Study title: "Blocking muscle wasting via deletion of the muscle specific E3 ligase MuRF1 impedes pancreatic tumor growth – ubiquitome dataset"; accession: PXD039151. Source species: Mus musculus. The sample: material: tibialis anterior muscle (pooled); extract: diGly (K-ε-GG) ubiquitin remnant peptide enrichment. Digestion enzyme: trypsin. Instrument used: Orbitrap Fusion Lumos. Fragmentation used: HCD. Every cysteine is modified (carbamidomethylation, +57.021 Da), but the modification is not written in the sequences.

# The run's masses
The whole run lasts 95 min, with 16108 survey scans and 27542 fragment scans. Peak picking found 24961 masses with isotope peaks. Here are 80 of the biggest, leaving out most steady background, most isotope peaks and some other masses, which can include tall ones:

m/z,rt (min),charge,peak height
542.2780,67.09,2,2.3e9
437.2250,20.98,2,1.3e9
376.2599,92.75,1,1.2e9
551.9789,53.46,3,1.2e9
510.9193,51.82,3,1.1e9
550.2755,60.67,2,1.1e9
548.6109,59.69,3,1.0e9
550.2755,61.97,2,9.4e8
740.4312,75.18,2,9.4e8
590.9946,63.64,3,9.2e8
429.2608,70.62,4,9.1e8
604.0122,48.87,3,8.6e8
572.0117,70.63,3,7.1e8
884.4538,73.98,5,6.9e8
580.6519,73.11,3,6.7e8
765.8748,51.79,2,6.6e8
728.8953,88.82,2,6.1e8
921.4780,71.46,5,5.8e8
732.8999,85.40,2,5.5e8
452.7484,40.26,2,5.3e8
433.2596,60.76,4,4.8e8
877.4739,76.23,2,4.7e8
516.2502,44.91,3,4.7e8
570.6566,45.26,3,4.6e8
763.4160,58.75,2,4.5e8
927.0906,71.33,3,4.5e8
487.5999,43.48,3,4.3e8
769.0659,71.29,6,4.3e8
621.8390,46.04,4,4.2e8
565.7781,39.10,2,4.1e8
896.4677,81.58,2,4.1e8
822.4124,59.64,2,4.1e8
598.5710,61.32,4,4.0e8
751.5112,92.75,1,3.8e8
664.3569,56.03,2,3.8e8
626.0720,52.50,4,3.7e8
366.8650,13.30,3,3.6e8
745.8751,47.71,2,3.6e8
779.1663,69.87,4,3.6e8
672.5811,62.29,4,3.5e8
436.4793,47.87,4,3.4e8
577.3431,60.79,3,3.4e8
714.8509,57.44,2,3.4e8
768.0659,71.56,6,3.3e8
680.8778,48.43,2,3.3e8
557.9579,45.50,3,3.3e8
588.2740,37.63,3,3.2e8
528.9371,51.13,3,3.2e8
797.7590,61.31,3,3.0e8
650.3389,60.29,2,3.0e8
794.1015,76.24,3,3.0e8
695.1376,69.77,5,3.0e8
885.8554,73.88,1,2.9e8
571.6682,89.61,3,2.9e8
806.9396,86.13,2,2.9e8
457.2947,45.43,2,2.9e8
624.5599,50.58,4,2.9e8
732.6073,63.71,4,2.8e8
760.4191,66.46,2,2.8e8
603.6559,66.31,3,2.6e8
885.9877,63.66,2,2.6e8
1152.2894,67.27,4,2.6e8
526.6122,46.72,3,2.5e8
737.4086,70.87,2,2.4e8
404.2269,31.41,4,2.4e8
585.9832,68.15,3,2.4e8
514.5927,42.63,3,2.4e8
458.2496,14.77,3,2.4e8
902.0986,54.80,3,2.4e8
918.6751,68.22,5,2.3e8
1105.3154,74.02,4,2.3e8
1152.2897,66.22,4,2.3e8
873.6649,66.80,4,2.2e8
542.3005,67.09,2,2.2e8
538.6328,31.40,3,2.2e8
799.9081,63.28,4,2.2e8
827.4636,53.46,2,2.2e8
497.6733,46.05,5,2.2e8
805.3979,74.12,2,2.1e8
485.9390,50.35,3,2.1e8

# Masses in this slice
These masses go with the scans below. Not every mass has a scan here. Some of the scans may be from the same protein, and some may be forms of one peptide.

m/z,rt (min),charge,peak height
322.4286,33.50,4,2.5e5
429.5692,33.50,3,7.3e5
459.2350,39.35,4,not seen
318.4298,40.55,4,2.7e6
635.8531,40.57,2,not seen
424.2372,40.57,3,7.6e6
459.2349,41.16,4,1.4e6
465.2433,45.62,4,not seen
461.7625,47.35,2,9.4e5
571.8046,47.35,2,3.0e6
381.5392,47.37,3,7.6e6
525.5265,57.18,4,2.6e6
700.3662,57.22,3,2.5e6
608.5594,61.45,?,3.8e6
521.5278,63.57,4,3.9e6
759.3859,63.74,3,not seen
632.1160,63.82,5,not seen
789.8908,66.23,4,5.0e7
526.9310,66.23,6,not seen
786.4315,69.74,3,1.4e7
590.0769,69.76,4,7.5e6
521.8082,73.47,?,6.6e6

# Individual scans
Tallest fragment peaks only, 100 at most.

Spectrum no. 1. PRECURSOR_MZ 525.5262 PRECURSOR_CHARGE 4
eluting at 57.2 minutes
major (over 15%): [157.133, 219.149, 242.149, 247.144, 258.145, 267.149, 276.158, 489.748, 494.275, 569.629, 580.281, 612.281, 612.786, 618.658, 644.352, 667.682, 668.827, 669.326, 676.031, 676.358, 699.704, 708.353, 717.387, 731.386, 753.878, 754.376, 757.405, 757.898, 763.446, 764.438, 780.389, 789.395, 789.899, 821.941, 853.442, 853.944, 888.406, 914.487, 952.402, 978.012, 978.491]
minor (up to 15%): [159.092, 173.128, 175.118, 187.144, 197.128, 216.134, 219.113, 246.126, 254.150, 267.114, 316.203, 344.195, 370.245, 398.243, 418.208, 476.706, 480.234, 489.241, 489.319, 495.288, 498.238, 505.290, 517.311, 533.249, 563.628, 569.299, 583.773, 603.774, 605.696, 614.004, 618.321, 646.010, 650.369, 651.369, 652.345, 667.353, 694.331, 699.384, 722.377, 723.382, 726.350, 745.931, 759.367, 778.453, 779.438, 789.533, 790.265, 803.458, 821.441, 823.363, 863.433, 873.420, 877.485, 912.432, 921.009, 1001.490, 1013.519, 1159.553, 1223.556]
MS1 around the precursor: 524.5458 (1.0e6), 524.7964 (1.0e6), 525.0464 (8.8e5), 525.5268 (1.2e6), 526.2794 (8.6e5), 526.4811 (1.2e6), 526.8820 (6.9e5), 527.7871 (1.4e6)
Call: VFFKAGLLGTLEEM(ox)RDEK (0.99)
From: Myosin-4 (Myh4, Q5SX39)
Annotation:
276.158 y2+
823.363 y6+
952.402 y7+
476.706 y7++
533.249 y8++
583.773 y9++
1223.556 y10+
612.281 y10++
668.827 y11++
753.878 y13++
789.395 y14++
853.442 y15++
569.299 y15+++
618.321 y16+++
667.353 y17+++
247.144 b2+
650.369 b6+
763.446 b7+
258.145 y2-H2O+
759.367 y6-CH4SO+
888.406 y7-CH4SO+
1001.490 y8-CH4SO+
1159.553 y10-CH4SO+
580.281 y10-CH4SO++
603.774 y10-NH3++
780.389 y14-H2O++
821.441 y15-CH4SO++
219.149 a2+
242.149 int. AGL
370.245 int. KAGL
494.275 int. FFKA
612.786 y10++ isotope
618.658 y16+++ isotope
669.326 y11++ isotope
754.376 y13++ isotope
789.899 y14++ isotope
821.941 y15-CH4SO++ isotope
853.944 y15++ isotope

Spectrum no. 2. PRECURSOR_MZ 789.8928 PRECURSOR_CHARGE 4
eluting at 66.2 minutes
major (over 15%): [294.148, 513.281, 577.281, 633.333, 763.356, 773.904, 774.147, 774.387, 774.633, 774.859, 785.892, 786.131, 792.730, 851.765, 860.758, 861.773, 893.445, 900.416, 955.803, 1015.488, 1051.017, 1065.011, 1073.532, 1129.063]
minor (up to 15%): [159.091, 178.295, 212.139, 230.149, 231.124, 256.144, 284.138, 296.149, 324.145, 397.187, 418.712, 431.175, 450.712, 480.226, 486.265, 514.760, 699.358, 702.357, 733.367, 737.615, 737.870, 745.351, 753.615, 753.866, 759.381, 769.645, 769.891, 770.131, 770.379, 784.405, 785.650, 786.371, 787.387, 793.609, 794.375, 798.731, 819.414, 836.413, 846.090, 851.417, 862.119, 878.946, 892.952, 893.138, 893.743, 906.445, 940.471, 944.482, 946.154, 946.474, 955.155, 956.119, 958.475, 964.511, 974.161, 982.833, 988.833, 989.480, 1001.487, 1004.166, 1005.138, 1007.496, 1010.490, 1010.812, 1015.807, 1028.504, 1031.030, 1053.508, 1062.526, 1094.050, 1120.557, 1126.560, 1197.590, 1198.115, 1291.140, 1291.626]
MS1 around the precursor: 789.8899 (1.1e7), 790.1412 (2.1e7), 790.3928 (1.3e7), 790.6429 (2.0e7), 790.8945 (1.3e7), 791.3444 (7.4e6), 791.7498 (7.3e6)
Call: RESIFCIQYNVRAFMNVKHWPWM(ox)K (0.99)
From: Myosin-4 (Myh4, Q5SX39) (or a close relative)
Annotation:
294.148 y2+
480.226 y3+
577.281 y4+
763.356 y5+
900.416 y6+
450.712 y6++
1028.504 y7+
514.760 y7++
486.265 b4+
633.333 b5+
397.187 b6++
906.445 b7+
1197.590 b9+
819.414 b13++
892.952 b14++
958.475 b15++
1015.488 b16++
1065.011 b17++
1129.063 b18++
798.731 b19+++
860.758 b20+++
955.155 b22+++
1004.166 b23+++
230.149 y2-CH4SO+
513.281 y4-CH4SO+
699.358 y5-CH4SO+
836.413 y6-CH4SO+
418.712 y6-CH4SO++
964.511 y7-CH4SO+
787.387 y12-NH3++
1053.508 y16-NH3++
1120.557 b18-NH3++
785.650 precursor-NH3++++
431.175 int. PWM(ox)
159.091 imm W

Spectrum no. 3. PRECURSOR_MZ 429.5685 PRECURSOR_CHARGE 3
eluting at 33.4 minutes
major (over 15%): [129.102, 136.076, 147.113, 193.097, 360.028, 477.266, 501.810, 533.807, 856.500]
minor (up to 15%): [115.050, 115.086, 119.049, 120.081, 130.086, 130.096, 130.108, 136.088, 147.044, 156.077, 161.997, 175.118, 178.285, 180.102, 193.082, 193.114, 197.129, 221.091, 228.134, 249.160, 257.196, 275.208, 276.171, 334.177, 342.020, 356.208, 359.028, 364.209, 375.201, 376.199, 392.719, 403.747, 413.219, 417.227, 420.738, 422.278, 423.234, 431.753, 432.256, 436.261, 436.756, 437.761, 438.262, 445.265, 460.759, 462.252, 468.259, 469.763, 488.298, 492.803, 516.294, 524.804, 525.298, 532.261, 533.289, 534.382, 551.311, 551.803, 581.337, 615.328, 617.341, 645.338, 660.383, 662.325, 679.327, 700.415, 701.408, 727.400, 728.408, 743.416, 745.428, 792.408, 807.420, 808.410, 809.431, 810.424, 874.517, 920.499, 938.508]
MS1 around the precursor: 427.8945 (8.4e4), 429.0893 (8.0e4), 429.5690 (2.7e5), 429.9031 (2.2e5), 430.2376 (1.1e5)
Call: GYLM(ox)RVEFKK (0.99)
From: Myosin-4 (Myh4, Q5SX39)
Annotation:
147.113 y1+
275.208 y2+
422.278 y3+
551.311 y4+
403.747 y6++
477.266 y7++
533.807 y8++
356.208 y8+++
221.091 b2+
334.177 b3+
129.102 y1-H2O+
130.086 y1-NH3+
257.196 y2-H2O+
445.265 y7-CH4SO++
468.259 y7-H2O++
501.810 y8-CH4SO++
524.804 y8-H2O++
525.298 y8-NH3++
193.097 a2+
276.171 int. FK
417.227 int. LM(ox)R
516.294 int. LM(ox)RV
120.081 imm F
136.076 imm Y

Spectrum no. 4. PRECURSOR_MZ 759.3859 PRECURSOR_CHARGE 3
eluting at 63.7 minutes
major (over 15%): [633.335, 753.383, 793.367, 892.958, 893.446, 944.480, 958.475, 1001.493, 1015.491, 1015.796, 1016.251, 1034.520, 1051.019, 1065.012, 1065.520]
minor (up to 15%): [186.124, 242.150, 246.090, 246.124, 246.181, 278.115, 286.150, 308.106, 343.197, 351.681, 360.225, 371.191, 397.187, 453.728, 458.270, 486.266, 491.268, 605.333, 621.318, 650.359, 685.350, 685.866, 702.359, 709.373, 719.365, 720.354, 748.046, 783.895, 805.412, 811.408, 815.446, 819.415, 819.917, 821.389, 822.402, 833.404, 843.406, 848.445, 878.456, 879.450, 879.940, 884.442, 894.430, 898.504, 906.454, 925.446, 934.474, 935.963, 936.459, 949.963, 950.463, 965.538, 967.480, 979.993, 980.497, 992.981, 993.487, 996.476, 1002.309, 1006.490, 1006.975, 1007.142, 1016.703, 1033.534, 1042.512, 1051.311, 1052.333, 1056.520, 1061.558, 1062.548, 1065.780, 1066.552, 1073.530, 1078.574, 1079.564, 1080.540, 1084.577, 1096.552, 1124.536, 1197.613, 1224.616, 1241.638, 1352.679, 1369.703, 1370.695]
Call: RESIFCIQYNVRAFMNVK at M+1 (0.99)
From: Myosin-4 (Myh4, Q5SX39) (or a close relative)
Annotation:
246.181 y2+
360.225 y3+
491.268 y4+
709.373 y6+
1078.574 y9+
1241.638 y10+
621.318 y10++
1369.703 y11+
685.350 y11++
286.150 b2+
486.266 b4+
633.335 b5+
793.367 b6+
397.187 b6++
906.454 b7+
453.728 b7++
1034.520 b8+
783.895 b12++
819.415 b13++
892.958 b14++
958.475 b15++
1015.491 b16++
1065.012 b17++
343.197 y3-NH3+
848.445 y7-NH3+
1061.558 y9-NH3+
1224.616 y10-NH3+
1352.679 y11-NH3+
1051.019 y17-H2O++
884.442 b14-NH3++
949.963 b15-NH3++
1006.490 b16-H2O++
1006.975 b16-NH3++
1056.520 b17-NH3++
458.270 a4+
878.456 a7+
753.383 precursor-NH3+++
242.150 int. IQ
246.090 int. MN
278.115 int. YN
308.106 int. FC
819.917 b13++ isotope
950.463 b15-NH3++ isotope
1065.520 b17++ isotope
1370.695 y11+ isotope

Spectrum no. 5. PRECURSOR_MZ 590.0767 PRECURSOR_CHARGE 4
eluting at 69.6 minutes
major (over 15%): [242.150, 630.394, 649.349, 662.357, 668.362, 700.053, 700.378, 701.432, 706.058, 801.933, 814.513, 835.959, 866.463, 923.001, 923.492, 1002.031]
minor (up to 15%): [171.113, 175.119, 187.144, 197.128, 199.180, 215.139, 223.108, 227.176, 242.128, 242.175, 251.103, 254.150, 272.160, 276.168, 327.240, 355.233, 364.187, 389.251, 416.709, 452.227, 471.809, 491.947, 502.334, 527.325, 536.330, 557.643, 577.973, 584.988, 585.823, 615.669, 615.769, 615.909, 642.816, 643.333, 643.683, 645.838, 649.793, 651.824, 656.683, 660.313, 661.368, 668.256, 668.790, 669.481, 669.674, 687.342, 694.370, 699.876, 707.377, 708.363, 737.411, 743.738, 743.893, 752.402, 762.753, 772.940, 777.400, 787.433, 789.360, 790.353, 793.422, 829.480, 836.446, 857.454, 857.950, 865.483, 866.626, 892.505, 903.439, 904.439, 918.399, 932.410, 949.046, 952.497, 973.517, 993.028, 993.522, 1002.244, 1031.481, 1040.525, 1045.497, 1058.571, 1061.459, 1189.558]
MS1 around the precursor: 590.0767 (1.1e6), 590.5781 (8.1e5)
Call: AGLLGTLEEMRDEKLAQLITR (0.99)
From: Myosin-4 (Myh4, Q5SX39)
Annotation:
175.119 y1+
276.168 y2+
389.251 y3+
502.334 y4+
630.394 y5+
701.432 y6+
814.513 y7+
471.809 y8++
536.330 y9++
737.411 y12++
491.947 y12+++
801.933 y13++
866.463 y14++
577.973 y14+++
923.001 y15++
615.669 y15+++
973.517 y16++
649.349 y16+++
1002.031 y17++
668.362 y17+++
1058.571 y18++
706.058 y18+++
743.738 y19+++
762.753 y20+++
242.150 b3+
355.233 b4+
527.325 y9-H2O++
793.422 y13-NH3++
857.454 y14-H2O++
857.950 y14-NH3++
993.028 y17-H2O++
993.522 y17-NH3++
327.240 a4+
585.823 precursor-NH3++++
171.113 int. GL
187.144 int. TL-CO
197.128 int. TL-H2O
199.180 int. LL-CO
215.139 int. TL
227.176 int. LL
254.150 int. LGT-H2O
272.160 int. LGT

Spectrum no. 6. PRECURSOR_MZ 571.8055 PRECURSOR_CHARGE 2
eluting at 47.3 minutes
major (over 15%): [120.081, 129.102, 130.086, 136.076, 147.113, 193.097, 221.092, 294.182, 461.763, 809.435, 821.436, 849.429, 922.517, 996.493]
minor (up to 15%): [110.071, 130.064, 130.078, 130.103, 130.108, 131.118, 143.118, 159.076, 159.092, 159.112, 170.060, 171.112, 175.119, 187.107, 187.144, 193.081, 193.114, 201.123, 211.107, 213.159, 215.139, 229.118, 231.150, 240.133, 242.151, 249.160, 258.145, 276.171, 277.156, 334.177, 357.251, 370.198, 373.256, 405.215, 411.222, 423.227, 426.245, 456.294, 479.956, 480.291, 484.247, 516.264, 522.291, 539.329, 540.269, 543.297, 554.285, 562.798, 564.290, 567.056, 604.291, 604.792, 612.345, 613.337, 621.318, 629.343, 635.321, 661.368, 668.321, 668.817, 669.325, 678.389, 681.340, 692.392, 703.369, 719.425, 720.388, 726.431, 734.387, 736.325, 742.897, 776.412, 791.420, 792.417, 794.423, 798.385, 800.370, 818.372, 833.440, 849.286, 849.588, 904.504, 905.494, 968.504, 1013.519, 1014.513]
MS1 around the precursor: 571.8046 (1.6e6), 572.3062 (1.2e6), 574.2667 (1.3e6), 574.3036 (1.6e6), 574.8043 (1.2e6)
Against scan 3, this peptide measures about 144.09 Da lighter. Shared peaks include scan 3's b2+, b3+ and y1+. Moved by the same mass, divided by the ion's charge: scan 3's y7++ to 405.215 (y6++ here), y8++ to 461.763 (y7++ here).
Call: GYLMRVEFK (0.99)
From: Myosin-4 (Myh4, Q5SX39)
Annotation:
147.113 y1+
294.182 y2+
423.227 y3+
522.291 y4+
678.389 y5+
809.435 y6+
405.215 y6++
922.517 y7+
461.763 y7++
543.297 y8++
221.092 b2+
334.177 b3+
621.318 b5+
720.388 b6+
849.429 b7+
996.493 b8+
129.102 y1-H2O+
130.086 y1-NH3+
276.171 y2-H2O+
277.156 y2-NH3+
661.368 y5-NH3+
791.420 y6-H2O+
792.417 y6-NH3+
904.504 y7-H2O+
905.494 y7-NH3+
604.291 b5-NH3+
703.369 b6-NH3+
193.097 a2+
692.392 a6+
821.436 a7+
968.504 a8+
562.798 precursor-H2O++
201.123 int. VE-CO
211.107 int. VE-H2O
229.118 int. VE
516.264 int. MRVE
120.081 imm F
136.076 imm Y

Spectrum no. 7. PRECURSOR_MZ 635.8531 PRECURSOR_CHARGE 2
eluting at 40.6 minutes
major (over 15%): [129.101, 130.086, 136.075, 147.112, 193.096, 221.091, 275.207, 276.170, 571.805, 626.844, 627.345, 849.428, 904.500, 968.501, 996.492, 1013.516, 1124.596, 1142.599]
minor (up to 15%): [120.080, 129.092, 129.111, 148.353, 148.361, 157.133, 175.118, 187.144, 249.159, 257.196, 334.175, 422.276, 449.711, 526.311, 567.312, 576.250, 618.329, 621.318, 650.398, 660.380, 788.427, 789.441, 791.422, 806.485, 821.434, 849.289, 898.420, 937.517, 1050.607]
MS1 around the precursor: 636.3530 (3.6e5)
Relative to scan 3, the neutral mass is about 15.99 Da lighter. Shared peaks include that scan's b2+, b3+, y1+, y2+ and y3+.
Call: GYLMRVEFKK (0.99)
From: Myosin-4 (Myh4, Q5SX39)
Annotation:
147.112 y1+
275.207 y2+
422.276 y3+
806.485 y6+
937.517 y7+
1050.607 y8+
221.091 b2+
334.175 b3+
621.318 b5+
849.428 b7+
996.492 b8+
1124.596 b9+
129.101 y1-H2O+
130.086 y1-NH3+
257.196 y2-H2O+
193.096 a2+
821.434 a7+
968.501 a8+
626.844 precursor-H2O++
627.345 precursor-NH3++
276.170 int. FK
120.080 imm F
136.075 imm Y

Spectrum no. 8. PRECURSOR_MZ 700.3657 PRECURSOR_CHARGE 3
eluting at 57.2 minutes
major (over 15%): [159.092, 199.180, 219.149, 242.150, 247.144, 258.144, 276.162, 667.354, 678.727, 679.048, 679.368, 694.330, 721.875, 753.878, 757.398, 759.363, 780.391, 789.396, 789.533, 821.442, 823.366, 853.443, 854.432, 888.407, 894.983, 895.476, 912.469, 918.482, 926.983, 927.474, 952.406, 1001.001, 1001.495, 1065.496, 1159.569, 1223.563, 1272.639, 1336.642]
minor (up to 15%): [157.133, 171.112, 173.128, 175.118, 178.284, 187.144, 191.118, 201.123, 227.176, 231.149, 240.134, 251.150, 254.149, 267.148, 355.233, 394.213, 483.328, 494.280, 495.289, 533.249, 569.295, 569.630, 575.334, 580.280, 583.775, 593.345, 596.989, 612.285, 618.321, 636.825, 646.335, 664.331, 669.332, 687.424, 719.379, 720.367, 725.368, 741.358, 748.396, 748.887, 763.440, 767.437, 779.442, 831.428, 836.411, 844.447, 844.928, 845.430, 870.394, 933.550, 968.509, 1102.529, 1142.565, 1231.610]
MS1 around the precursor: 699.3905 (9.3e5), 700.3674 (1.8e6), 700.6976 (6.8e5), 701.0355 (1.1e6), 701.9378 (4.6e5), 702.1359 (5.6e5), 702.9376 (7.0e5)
Same neutral mass as scan 1, at another charge and at about the same time. Recurring here: scan 1's y9++, y10+, y10++, y13++, y14++, y15++, y15+++ and y16+++.
Call: VFFKAGLLGTLEEM(ox)RDEK (0.99)
From: Myosin-4 (Myh4, Q5SX39)
Annotation:
694.330 y5+
823.366 y6+
952.406 y7+
1065.496 y8+
533.249 y8++
583.775 y9++
1223.563 y10+
612.285 y10++
1336.642 y11+
725.368 y12++
753.878 y13++
789.396 y14++
853.443 y15++
569.295 y15+++
926.983 y16++
618.321 y16+++
247.144 b2+
394.213 b3+
593.345 b5+
763.440 b7+
933.550 b9+
912.469 b16++
258.144 y2-H2O+
759.363 y6-CH4SO+
888.407 y7-CH4SO+
1001.495 y8-CH4SO+
580.280 y10-CH4SO++
1272.639 y11-CH4SO+
721.875 y13-CH4SO++
757.398 y14-CH4SO++
780.391 y14-H2O++
821.442 y15-CH4SO++
844.447 y15-H2O++
844.928 y15-NH3++
894.983 y16-CH4SO++
575.334 b5-H2O+
219.149 a2+
171.112 int. GL
199.180 int. LL-CO
227.176 int. LL
242.150 int. AGL
355.233 int. AGLL
494.280 int. FFKA
569.630 y15+++ isotope
845.430 y15-NH3++ isotope

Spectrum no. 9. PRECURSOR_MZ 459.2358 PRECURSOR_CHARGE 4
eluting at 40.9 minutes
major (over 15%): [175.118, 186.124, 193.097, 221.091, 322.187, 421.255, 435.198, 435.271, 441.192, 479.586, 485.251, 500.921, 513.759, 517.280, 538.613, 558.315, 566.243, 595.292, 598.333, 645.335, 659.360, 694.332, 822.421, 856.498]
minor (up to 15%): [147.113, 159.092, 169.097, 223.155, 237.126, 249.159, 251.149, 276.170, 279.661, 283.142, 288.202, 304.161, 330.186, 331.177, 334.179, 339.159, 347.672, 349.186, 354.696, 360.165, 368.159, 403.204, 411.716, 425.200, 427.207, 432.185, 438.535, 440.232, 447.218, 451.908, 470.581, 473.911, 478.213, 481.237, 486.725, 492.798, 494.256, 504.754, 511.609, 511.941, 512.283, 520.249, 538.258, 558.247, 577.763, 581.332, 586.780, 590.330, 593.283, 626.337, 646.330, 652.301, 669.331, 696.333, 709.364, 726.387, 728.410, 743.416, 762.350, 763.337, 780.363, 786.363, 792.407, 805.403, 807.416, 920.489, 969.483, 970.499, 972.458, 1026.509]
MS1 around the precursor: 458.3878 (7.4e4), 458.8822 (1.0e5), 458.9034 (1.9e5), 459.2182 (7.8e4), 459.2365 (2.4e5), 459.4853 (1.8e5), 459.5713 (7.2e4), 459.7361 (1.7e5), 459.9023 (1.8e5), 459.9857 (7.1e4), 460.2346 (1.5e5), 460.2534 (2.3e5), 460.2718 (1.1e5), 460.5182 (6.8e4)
Against scan 3, this peptide measures about 547.23 Da heavier. Shared peaks include scan 3's b2+ and b3+. Moved by the same mass, divided by the ion's charge: scan 3's y1+ to 694.332 (y5+ here), y2+ to 822.421 (y6+ here), y8++ to 807.416 (y12++ here), y8+++ to 538.613 (y12+++ here).
Call: GYLM(ox)RVEFKKMMER (0.99)
From: Myosin-4 (Myh4, Q5SX39)
Annotation:
175.118 y1+
304.161 y2+
435.198 y3+
566.243 y4+
694.332 y5+
347.672 y5++
822.421 y6+
411.716 y6++
969.483 y7+
485.251 y7++
451.908 y10+++
500.921 y11+++
807.416 y12++
538.613 y12+++
221.091 b2+
334.179 b3+
339.159 y5-NH3++
805.403 y6-NH3+
403.204 y6-NH3++
626.337 b10-NH3++
193.097 a2+
276.170 int. FK
Looks chimeric with: HLTEGNQYLFR, charge 3, m/z 459.90; its peaks: b2+ 251.149, y2+ 322.187, y3+ 435.271, b4+ 481.237, b5+ 538.258, y4+ 598.333, b6+ 652.301, y5+ 726.387, b7+ 780.363

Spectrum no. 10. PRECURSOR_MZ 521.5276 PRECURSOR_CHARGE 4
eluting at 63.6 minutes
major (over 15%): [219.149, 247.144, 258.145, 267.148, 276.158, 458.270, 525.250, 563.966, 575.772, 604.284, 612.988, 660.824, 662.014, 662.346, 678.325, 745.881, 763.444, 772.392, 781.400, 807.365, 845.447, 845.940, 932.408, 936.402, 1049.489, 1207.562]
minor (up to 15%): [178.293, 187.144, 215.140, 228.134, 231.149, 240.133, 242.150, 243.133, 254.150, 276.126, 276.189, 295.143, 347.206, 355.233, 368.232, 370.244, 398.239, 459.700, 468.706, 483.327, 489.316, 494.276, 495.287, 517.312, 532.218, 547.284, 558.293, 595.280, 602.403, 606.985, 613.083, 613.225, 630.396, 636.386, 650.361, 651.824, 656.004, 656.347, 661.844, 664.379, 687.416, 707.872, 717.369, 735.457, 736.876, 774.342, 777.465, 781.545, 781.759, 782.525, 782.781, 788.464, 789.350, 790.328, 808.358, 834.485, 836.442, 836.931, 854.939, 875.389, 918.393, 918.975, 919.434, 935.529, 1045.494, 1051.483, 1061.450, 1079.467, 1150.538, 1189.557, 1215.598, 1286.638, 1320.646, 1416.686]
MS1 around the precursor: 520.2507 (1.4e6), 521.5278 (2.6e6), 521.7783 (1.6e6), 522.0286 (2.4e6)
Against scan 8, this peptide measures about 15.99 Da lighter. Shared peaks include that scan's b2+ and b7+. Moved by the same mass, divided by the ion's charge: scan 8's y5+ to 678.325, y6+ to 807.365, y7+ to 936.402, y8+ to 1049.489, y8++ to 525.250.
Call: VFFKAGLLGTLEEMRDEK (0.99)
From: Myosin-4 (Myh4, Q5SX39)
Annotation:
276.158 y2+
547.284 y4+
678.325 y5+
807.365 y6+
936.402 y7+
468.706 y7++
1049.489 y8+
525.250 y8++
1150.538 y9+
575.772 y9++
1207.562 y10+
604.284 y10++
1320.646 y11+
660.824 y11++
717.369 y12++
745.881 y13++
781.400 y14++
845.447 y15++
563.966 y15+++
918.975 y16++
612.988 y16+++
662.014 y17+++
247.144 b2+
650.361 b6+
763.444 b7+
258.145 y2-H2O+
789.350 y6-H2O+
790.328 y6-NH3+
918.393 y7-H2O+
459.700 y7-H2O++
1189.557 y10-H2O+
595.280 y10-H2O++
651.824 y11-H2O++
1416.686 y12-NH3+
736.876 y13-H2O++
772.392 y14-H2O++
836.442 y15-H2O++
836.931 y15-NH3++
458.270 b9-H2O++
219.149 a2+
735.457 a7+
187.144 int. TL-CO
215.140 int. TL
242.150 int. AGL
243.133 int. LE
267.148 int. FF-CO
295.143 int. FF
347.206 int. FKA
355.233 int. AGLL
370.244 int. KAGL
494.276 int. FFKA
532.218 int. EMRD
662.346 y17+++ isotope

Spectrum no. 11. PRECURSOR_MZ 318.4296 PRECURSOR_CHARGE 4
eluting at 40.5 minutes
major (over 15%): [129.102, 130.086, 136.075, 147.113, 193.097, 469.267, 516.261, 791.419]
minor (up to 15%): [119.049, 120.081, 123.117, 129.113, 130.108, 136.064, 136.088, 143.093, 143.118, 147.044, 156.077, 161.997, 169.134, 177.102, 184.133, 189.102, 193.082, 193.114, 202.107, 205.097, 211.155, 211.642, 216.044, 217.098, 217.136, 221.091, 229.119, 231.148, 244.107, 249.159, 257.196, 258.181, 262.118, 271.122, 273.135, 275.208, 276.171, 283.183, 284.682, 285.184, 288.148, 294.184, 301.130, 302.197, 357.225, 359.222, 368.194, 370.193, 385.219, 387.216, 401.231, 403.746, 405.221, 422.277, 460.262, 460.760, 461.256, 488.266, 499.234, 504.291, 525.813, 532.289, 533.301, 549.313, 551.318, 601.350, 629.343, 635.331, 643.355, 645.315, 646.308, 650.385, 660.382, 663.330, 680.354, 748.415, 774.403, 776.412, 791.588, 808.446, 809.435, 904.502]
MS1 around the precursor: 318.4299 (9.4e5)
The same neutral mass as scan 7, in a different charge state and at about the same time. The peaks in common include that scan's b2+, y1+, y2+ and y3+.
Call: GYLMRVEFKK (0.99)
From: Myosin-4 (Myh4, Q5SX39)
Annotation:
147.113 y1+
275.208 y2+
422.277 y3+
211.642 y3++
551.318 y4+
650.385 y5+
403.746 y6++
469.267 y7++
525.813 y8++
221.091 b2+
129.102 y1-H2O+
130.086 y1-NH3+
257.196 y2-H2O+
258.181 y2-NH3+
533.301 y4-H2O+
460.262 y7-H2O++
460.760 y7-NH3++
193.097 a2+
229.119 int. VE
276.171 int. FK
288.148 int. MR
385.219 int. RVE
387.216 int. MRV
401.231 int. LMR
516.261 int. MRVE
532.289 int. RVEF
120.081 imm F
129.113 imm R
136.075 imm Y

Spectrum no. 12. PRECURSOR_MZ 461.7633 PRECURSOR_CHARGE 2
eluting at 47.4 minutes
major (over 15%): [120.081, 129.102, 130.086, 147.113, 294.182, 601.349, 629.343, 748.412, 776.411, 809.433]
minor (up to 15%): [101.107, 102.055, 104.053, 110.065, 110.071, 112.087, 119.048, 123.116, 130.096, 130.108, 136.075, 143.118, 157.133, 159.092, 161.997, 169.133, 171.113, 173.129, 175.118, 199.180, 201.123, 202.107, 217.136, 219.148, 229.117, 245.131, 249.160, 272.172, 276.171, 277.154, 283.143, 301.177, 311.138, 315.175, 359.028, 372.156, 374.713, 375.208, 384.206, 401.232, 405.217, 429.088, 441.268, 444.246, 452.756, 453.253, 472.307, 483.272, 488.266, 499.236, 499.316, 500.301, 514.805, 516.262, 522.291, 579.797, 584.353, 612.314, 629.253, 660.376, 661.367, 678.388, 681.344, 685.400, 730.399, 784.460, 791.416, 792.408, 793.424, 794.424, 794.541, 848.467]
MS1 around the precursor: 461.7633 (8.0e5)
Against scan 6, this peptide measures about 220.08 Da lighter. The two peak together, so the shorter may have broken off the longer in the ion source. Recurring here: that scan's y1+, y2+, y4+, y5+, y6+ and y6++. Moved by the same mass: that scan's b5+ to 401.232 (b3+ here), b6+ to 500.301 (b4+ here), b7+ to 629.343 (b5+ here), b8+ to 776.411 (b6+ here).
Call: LMRVEFK (0.99)
From: Myosin-4 (Myh4, Q5SX39)
Annotation:
147.113 y1+
294.182 y2+
522.291 y4+
678.388 y5+
809.433 y6+
405.217 y6++
245.131 b2+
401.232 b3+
500.301 b4+
629.343 b5+
315.175 b5++
776.411 b6+
129.102 y1-H2O+
130.086 y1-NH3+
276.171 y2-H2O+
277.154 y2-NH3+
660.376 y5-H2O+
661.367 y5-NH3+
791.416 y6-H2O+
792.408 y6-NH3+
384.206 b3-NH3+
483.272 b4-NH3+
612.314 b5-NH3+
217.136 a2+
472.307 a4+
601.349 a5+
748.412 a6+
452.756 precursor-H2O++
453.253 precursor-NH3++
201.123 int. VE-CO
229.117 int. VE
516.262 int. MRVE
101.107 imm K
102.055 imm E
104.053 imm M
112.087 imm R-NH3
120.081 imm F

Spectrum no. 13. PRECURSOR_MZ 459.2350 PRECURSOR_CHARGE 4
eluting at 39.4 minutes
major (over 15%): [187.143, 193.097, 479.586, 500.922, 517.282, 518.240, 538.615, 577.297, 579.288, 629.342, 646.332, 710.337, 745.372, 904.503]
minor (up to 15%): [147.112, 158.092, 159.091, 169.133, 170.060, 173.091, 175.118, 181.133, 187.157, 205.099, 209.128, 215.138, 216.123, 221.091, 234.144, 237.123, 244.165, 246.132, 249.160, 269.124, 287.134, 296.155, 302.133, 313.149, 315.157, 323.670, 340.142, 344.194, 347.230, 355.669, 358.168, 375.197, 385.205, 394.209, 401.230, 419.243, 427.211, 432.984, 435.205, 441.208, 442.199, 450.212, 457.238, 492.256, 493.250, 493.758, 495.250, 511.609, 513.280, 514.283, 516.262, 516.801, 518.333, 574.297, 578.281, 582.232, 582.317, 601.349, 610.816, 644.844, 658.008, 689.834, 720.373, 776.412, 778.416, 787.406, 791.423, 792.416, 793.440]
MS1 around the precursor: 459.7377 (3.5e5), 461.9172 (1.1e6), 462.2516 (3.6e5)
Same precursor as scan 9, but 2 min earlier. A modification may sit on another residue here, which would move the fragments between the two sites. Shared peaks include scan 9's b2+, y1+, y3+, y11+++ and y12+++.
Call: GYLMRVEFKKM(ox)MER (0.85); GYLMRVEFKKMM(ox)ER (0.15)
From: Myosin-4 (Myh4, Q5SX39)
Annotation, assuming the first:
175.118 y1+
435.205 y3+
582.232 y4+
710.337 y5+
355.669 y5++
493.250 y7++
457.238 y10+++
500.922 y11+++
538.615 y12+++
221.091 b2+
720.373 b6+
158.092 y1-NH3+
287.134 y2-NH3+
518.240 y4-CH4SO+
646.332 y5-CH4SO+
323.670 y5-CH4SO++
193.097 a2+
401.230 int. LMR
516.262 int. MRVE

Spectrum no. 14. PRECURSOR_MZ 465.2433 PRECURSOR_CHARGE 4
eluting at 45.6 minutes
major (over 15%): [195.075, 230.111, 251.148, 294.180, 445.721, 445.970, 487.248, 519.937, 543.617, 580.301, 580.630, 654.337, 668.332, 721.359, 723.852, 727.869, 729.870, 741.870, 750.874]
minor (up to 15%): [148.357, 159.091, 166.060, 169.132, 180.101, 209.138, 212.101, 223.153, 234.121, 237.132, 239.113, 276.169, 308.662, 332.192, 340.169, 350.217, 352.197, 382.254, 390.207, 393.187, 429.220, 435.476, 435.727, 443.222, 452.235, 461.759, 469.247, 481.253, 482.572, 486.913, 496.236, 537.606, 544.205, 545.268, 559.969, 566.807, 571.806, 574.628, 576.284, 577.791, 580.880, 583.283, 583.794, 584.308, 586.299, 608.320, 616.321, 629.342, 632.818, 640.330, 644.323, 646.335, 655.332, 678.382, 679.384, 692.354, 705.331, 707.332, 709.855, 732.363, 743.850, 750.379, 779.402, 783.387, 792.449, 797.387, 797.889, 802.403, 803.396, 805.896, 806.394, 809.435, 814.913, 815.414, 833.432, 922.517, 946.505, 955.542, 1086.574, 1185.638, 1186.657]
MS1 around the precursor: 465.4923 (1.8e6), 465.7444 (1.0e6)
Against scan 6, this peptide measures about 715.35 Da heavier. Recurring here: scan 6's y2+, y5+, y6+, y7+ and y7++.
Call: TQAVCRGYLMRVEFK (0.99)
From: Myosin-4 (Myh4, Q5SX39)
Annotation:
294.180 y2+
678.382 y5+
809.435 y6+
922.517 y7+
461.759 y7++
571.806 y9++
729.870 y11++
486.913 y11+++
779.402 y12++
519.937 y12+++
390.207 y12++++
814.913 y13++
543.617 y13+++
586.299 y14+++
230.111 b2+
276.169 y2-H2O+
721.359 y11-NH3++
212.101 b2-H2O+
709.855 b12-NH3++
487.248 y11+++ isotope
815.414 y13++ isotope

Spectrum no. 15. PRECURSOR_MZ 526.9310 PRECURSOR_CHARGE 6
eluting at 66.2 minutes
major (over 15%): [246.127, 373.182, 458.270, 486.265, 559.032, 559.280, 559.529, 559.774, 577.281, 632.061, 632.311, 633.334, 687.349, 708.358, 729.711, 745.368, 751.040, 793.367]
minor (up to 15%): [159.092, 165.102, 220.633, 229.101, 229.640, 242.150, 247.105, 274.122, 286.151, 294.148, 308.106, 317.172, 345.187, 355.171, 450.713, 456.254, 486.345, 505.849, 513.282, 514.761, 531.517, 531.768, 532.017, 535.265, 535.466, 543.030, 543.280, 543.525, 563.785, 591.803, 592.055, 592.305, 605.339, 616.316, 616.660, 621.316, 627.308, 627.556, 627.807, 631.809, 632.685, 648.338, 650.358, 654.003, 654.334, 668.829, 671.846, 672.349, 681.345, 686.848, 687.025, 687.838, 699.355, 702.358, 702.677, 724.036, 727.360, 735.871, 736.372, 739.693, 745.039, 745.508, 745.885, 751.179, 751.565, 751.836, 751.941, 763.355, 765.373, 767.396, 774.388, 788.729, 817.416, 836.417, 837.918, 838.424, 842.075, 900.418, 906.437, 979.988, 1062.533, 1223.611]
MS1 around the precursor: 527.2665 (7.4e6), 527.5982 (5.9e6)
The same neutral mass as scan 2, in a different charge state and at about the same time. Shared peaks include scan 2's b5+, b7+, y2+, y4+, y5+, y6+, y6++ and y7++.
Call: RESIFCIQYNVRAFMNVKHWPWM(ox)K (0.99)
From: Myosin-4 (Myh4, Q5SX39) (or a close relative)
Annotation:
294.148 y2+
577.281 y4+
763.355 y5+
900.418 y6+
450.713 y6++
514.761 y7++
621.316 y9++
654.003 y15+++
708.358 y16+++
751.040 y17+++
788.729 y18+++
842.075 y19+++
286.151 b2+
373.182 b3+
486.265 b4+
633.334 b5+
317.172 b5++
793.367 b6+
906.437 b7+
513.282 y4-CH4SO+
836.417 y6-CH4SO+
355.171 b3-H2O+
616.316 b5-NH3+
345.187 a3+
458.270 a4+
605.339 a5+
765.373 a6+
242.150 int. IQ
246.127 int. CI-CO
274.122 int. CI
308.106 int. FC
159.092 imm W
654.334 y15+++ isotope

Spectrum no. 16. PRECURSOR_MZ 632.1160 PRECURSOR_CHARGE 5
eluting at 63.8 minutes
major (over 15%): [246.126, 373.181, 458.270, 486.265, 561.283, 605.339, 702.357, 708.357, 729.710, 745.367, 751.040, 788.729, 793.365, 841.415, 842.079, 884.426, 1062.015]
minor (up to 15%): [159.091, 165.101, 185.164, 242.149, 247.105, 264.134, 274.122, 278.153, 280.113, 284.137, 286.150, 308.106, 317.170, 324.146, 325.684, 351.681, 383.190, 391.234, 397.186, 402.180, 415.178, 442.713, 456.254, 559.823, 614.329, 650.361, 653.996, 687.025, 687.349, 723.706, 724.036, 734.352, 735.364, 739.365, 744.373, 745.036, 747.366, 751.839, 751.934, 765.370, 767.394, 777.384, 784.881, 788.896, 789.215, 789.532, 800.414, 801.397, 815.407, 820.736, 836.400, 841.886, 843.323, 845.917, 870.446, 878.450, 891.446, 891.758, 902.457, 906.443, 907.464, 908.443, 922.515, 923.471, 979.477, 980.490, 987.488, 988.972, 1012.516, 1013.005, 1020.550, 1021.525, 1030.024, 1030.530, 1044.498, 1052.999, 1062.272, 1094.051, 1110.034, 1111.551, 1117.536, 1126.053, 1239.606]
The same neutral mass as scan 15, at another charge, but 2 min earlier. A modification may sit on another residue here, which would move the fragments between the two sites. Recurring here: that scan's b5++, b6+, b7+, y15+++, y16+++, y17+++, y18+++ and y19+++.
Call: RESIFCIQYNVRAFM(ox)NVKHWPWMK (0.99)
From: Myosin-4 (Myh4, Q5SX39) (or a close relative)
Annotation:
278.153 y2+
561.283 y4+
747.366 y5+
884.426 y6+
442.713 y6++
1012.516 y7+
923.471 y14++
980.490 y15++
653.996 y15+++
1062.015 y16++
708.357 y16+++
1126.053 y17++
751.040 y17+++
788.729 y18+++
842.079 y19+++
286.150 b2+
373.181 b3+
486.265 b4+
317.170 b5++
793.365 b6+
397.186 b6++
906.443 b7+
1030.024 y16-CH4SO++
1094.051 y17-CH4SO++
1117.536 y17-NH3++
458.270 a4+
765.370 a6+
878.450 a7+
242.149 int. IQ
246.126 int. CI-CO
274.122 int. CI
280.113 int. FC-CO
284.137 int. WP
308.106 int. FC
324.146 int. HW
402.180 int. CIQ
415.178 int. PWM
159.091 imm W
1030.530 y16-CH4SO++ isotope

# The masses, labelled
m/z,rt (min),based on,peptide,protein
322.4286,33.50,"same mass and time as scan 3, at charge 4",GYLM(ox)RVEFKK,Myh4
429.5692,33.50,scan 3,GYLM(ox)RVEFKK,Myh4
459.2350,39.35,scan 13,GYLMRVEFKKM(ox)MER (site uncertain),Myh4
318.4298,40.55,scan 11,GYLMRVEFKK,Myh4
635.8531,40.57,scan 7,GYLMRVEFKK,Myh4
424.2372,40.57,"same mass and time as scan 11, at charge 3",GYLMRVEFKK,Myh4
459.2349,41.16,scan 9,GYLM(ox)RVEFKKMMER,Myh4
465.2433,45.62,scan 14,TQAVCRGYLMRVEFK,Myh4
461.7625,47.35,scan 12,LMRVEFK,Myh4
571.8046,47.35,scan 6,GYLMRVEFK,Myh4
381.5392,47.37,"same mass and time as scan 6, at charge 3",GYLMRVEFK,Myh4
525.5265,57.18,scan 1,VFFKAGLLGTLEEM(ox)RDEK,Myh4
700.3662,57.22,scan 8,VFFKAGLLGTLEEM(ox)RDEK,Myh4
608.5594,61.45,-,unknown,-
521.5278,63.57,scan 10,VFFKAGLLGTLEEMRDEK,Myh4
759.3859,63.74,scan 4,RESIFCIQYNVRAFMNVK at M+1,Myh4 (or a close relative)
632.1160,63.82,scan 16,RESIFCIQYNVRAFM(ox)NVKHWPWMK,Myh4 (or a close relative)
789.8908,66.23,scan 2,RESIFCIQYNVRAFMNVKHWPWM(ox)K,Myh4 (or a close relative)
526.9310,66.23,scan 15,RESIFCIQYNVRAFMNVKHWPWM(ox)K,Myh4 (or a close relative)
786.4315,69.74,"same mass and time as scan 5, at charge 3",AGLLGTLEEMRDEKLAQLITR,Myh4
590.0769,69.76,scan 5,AGLLGTLEEMRDEKLAQLITR,Myh4
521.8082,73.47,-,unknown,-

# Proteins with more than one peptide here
- Scans 1, 2, 3, 4, 5, 6, 7, 8, 9, 10, 11, 12, 13, 14, 15 and 16: 9 peptides of Myosin-4 (Myh4, Q5SX39). These scans cover residues 767-835 of its 1939 residues. 2 of the peptides could also come from a close relative.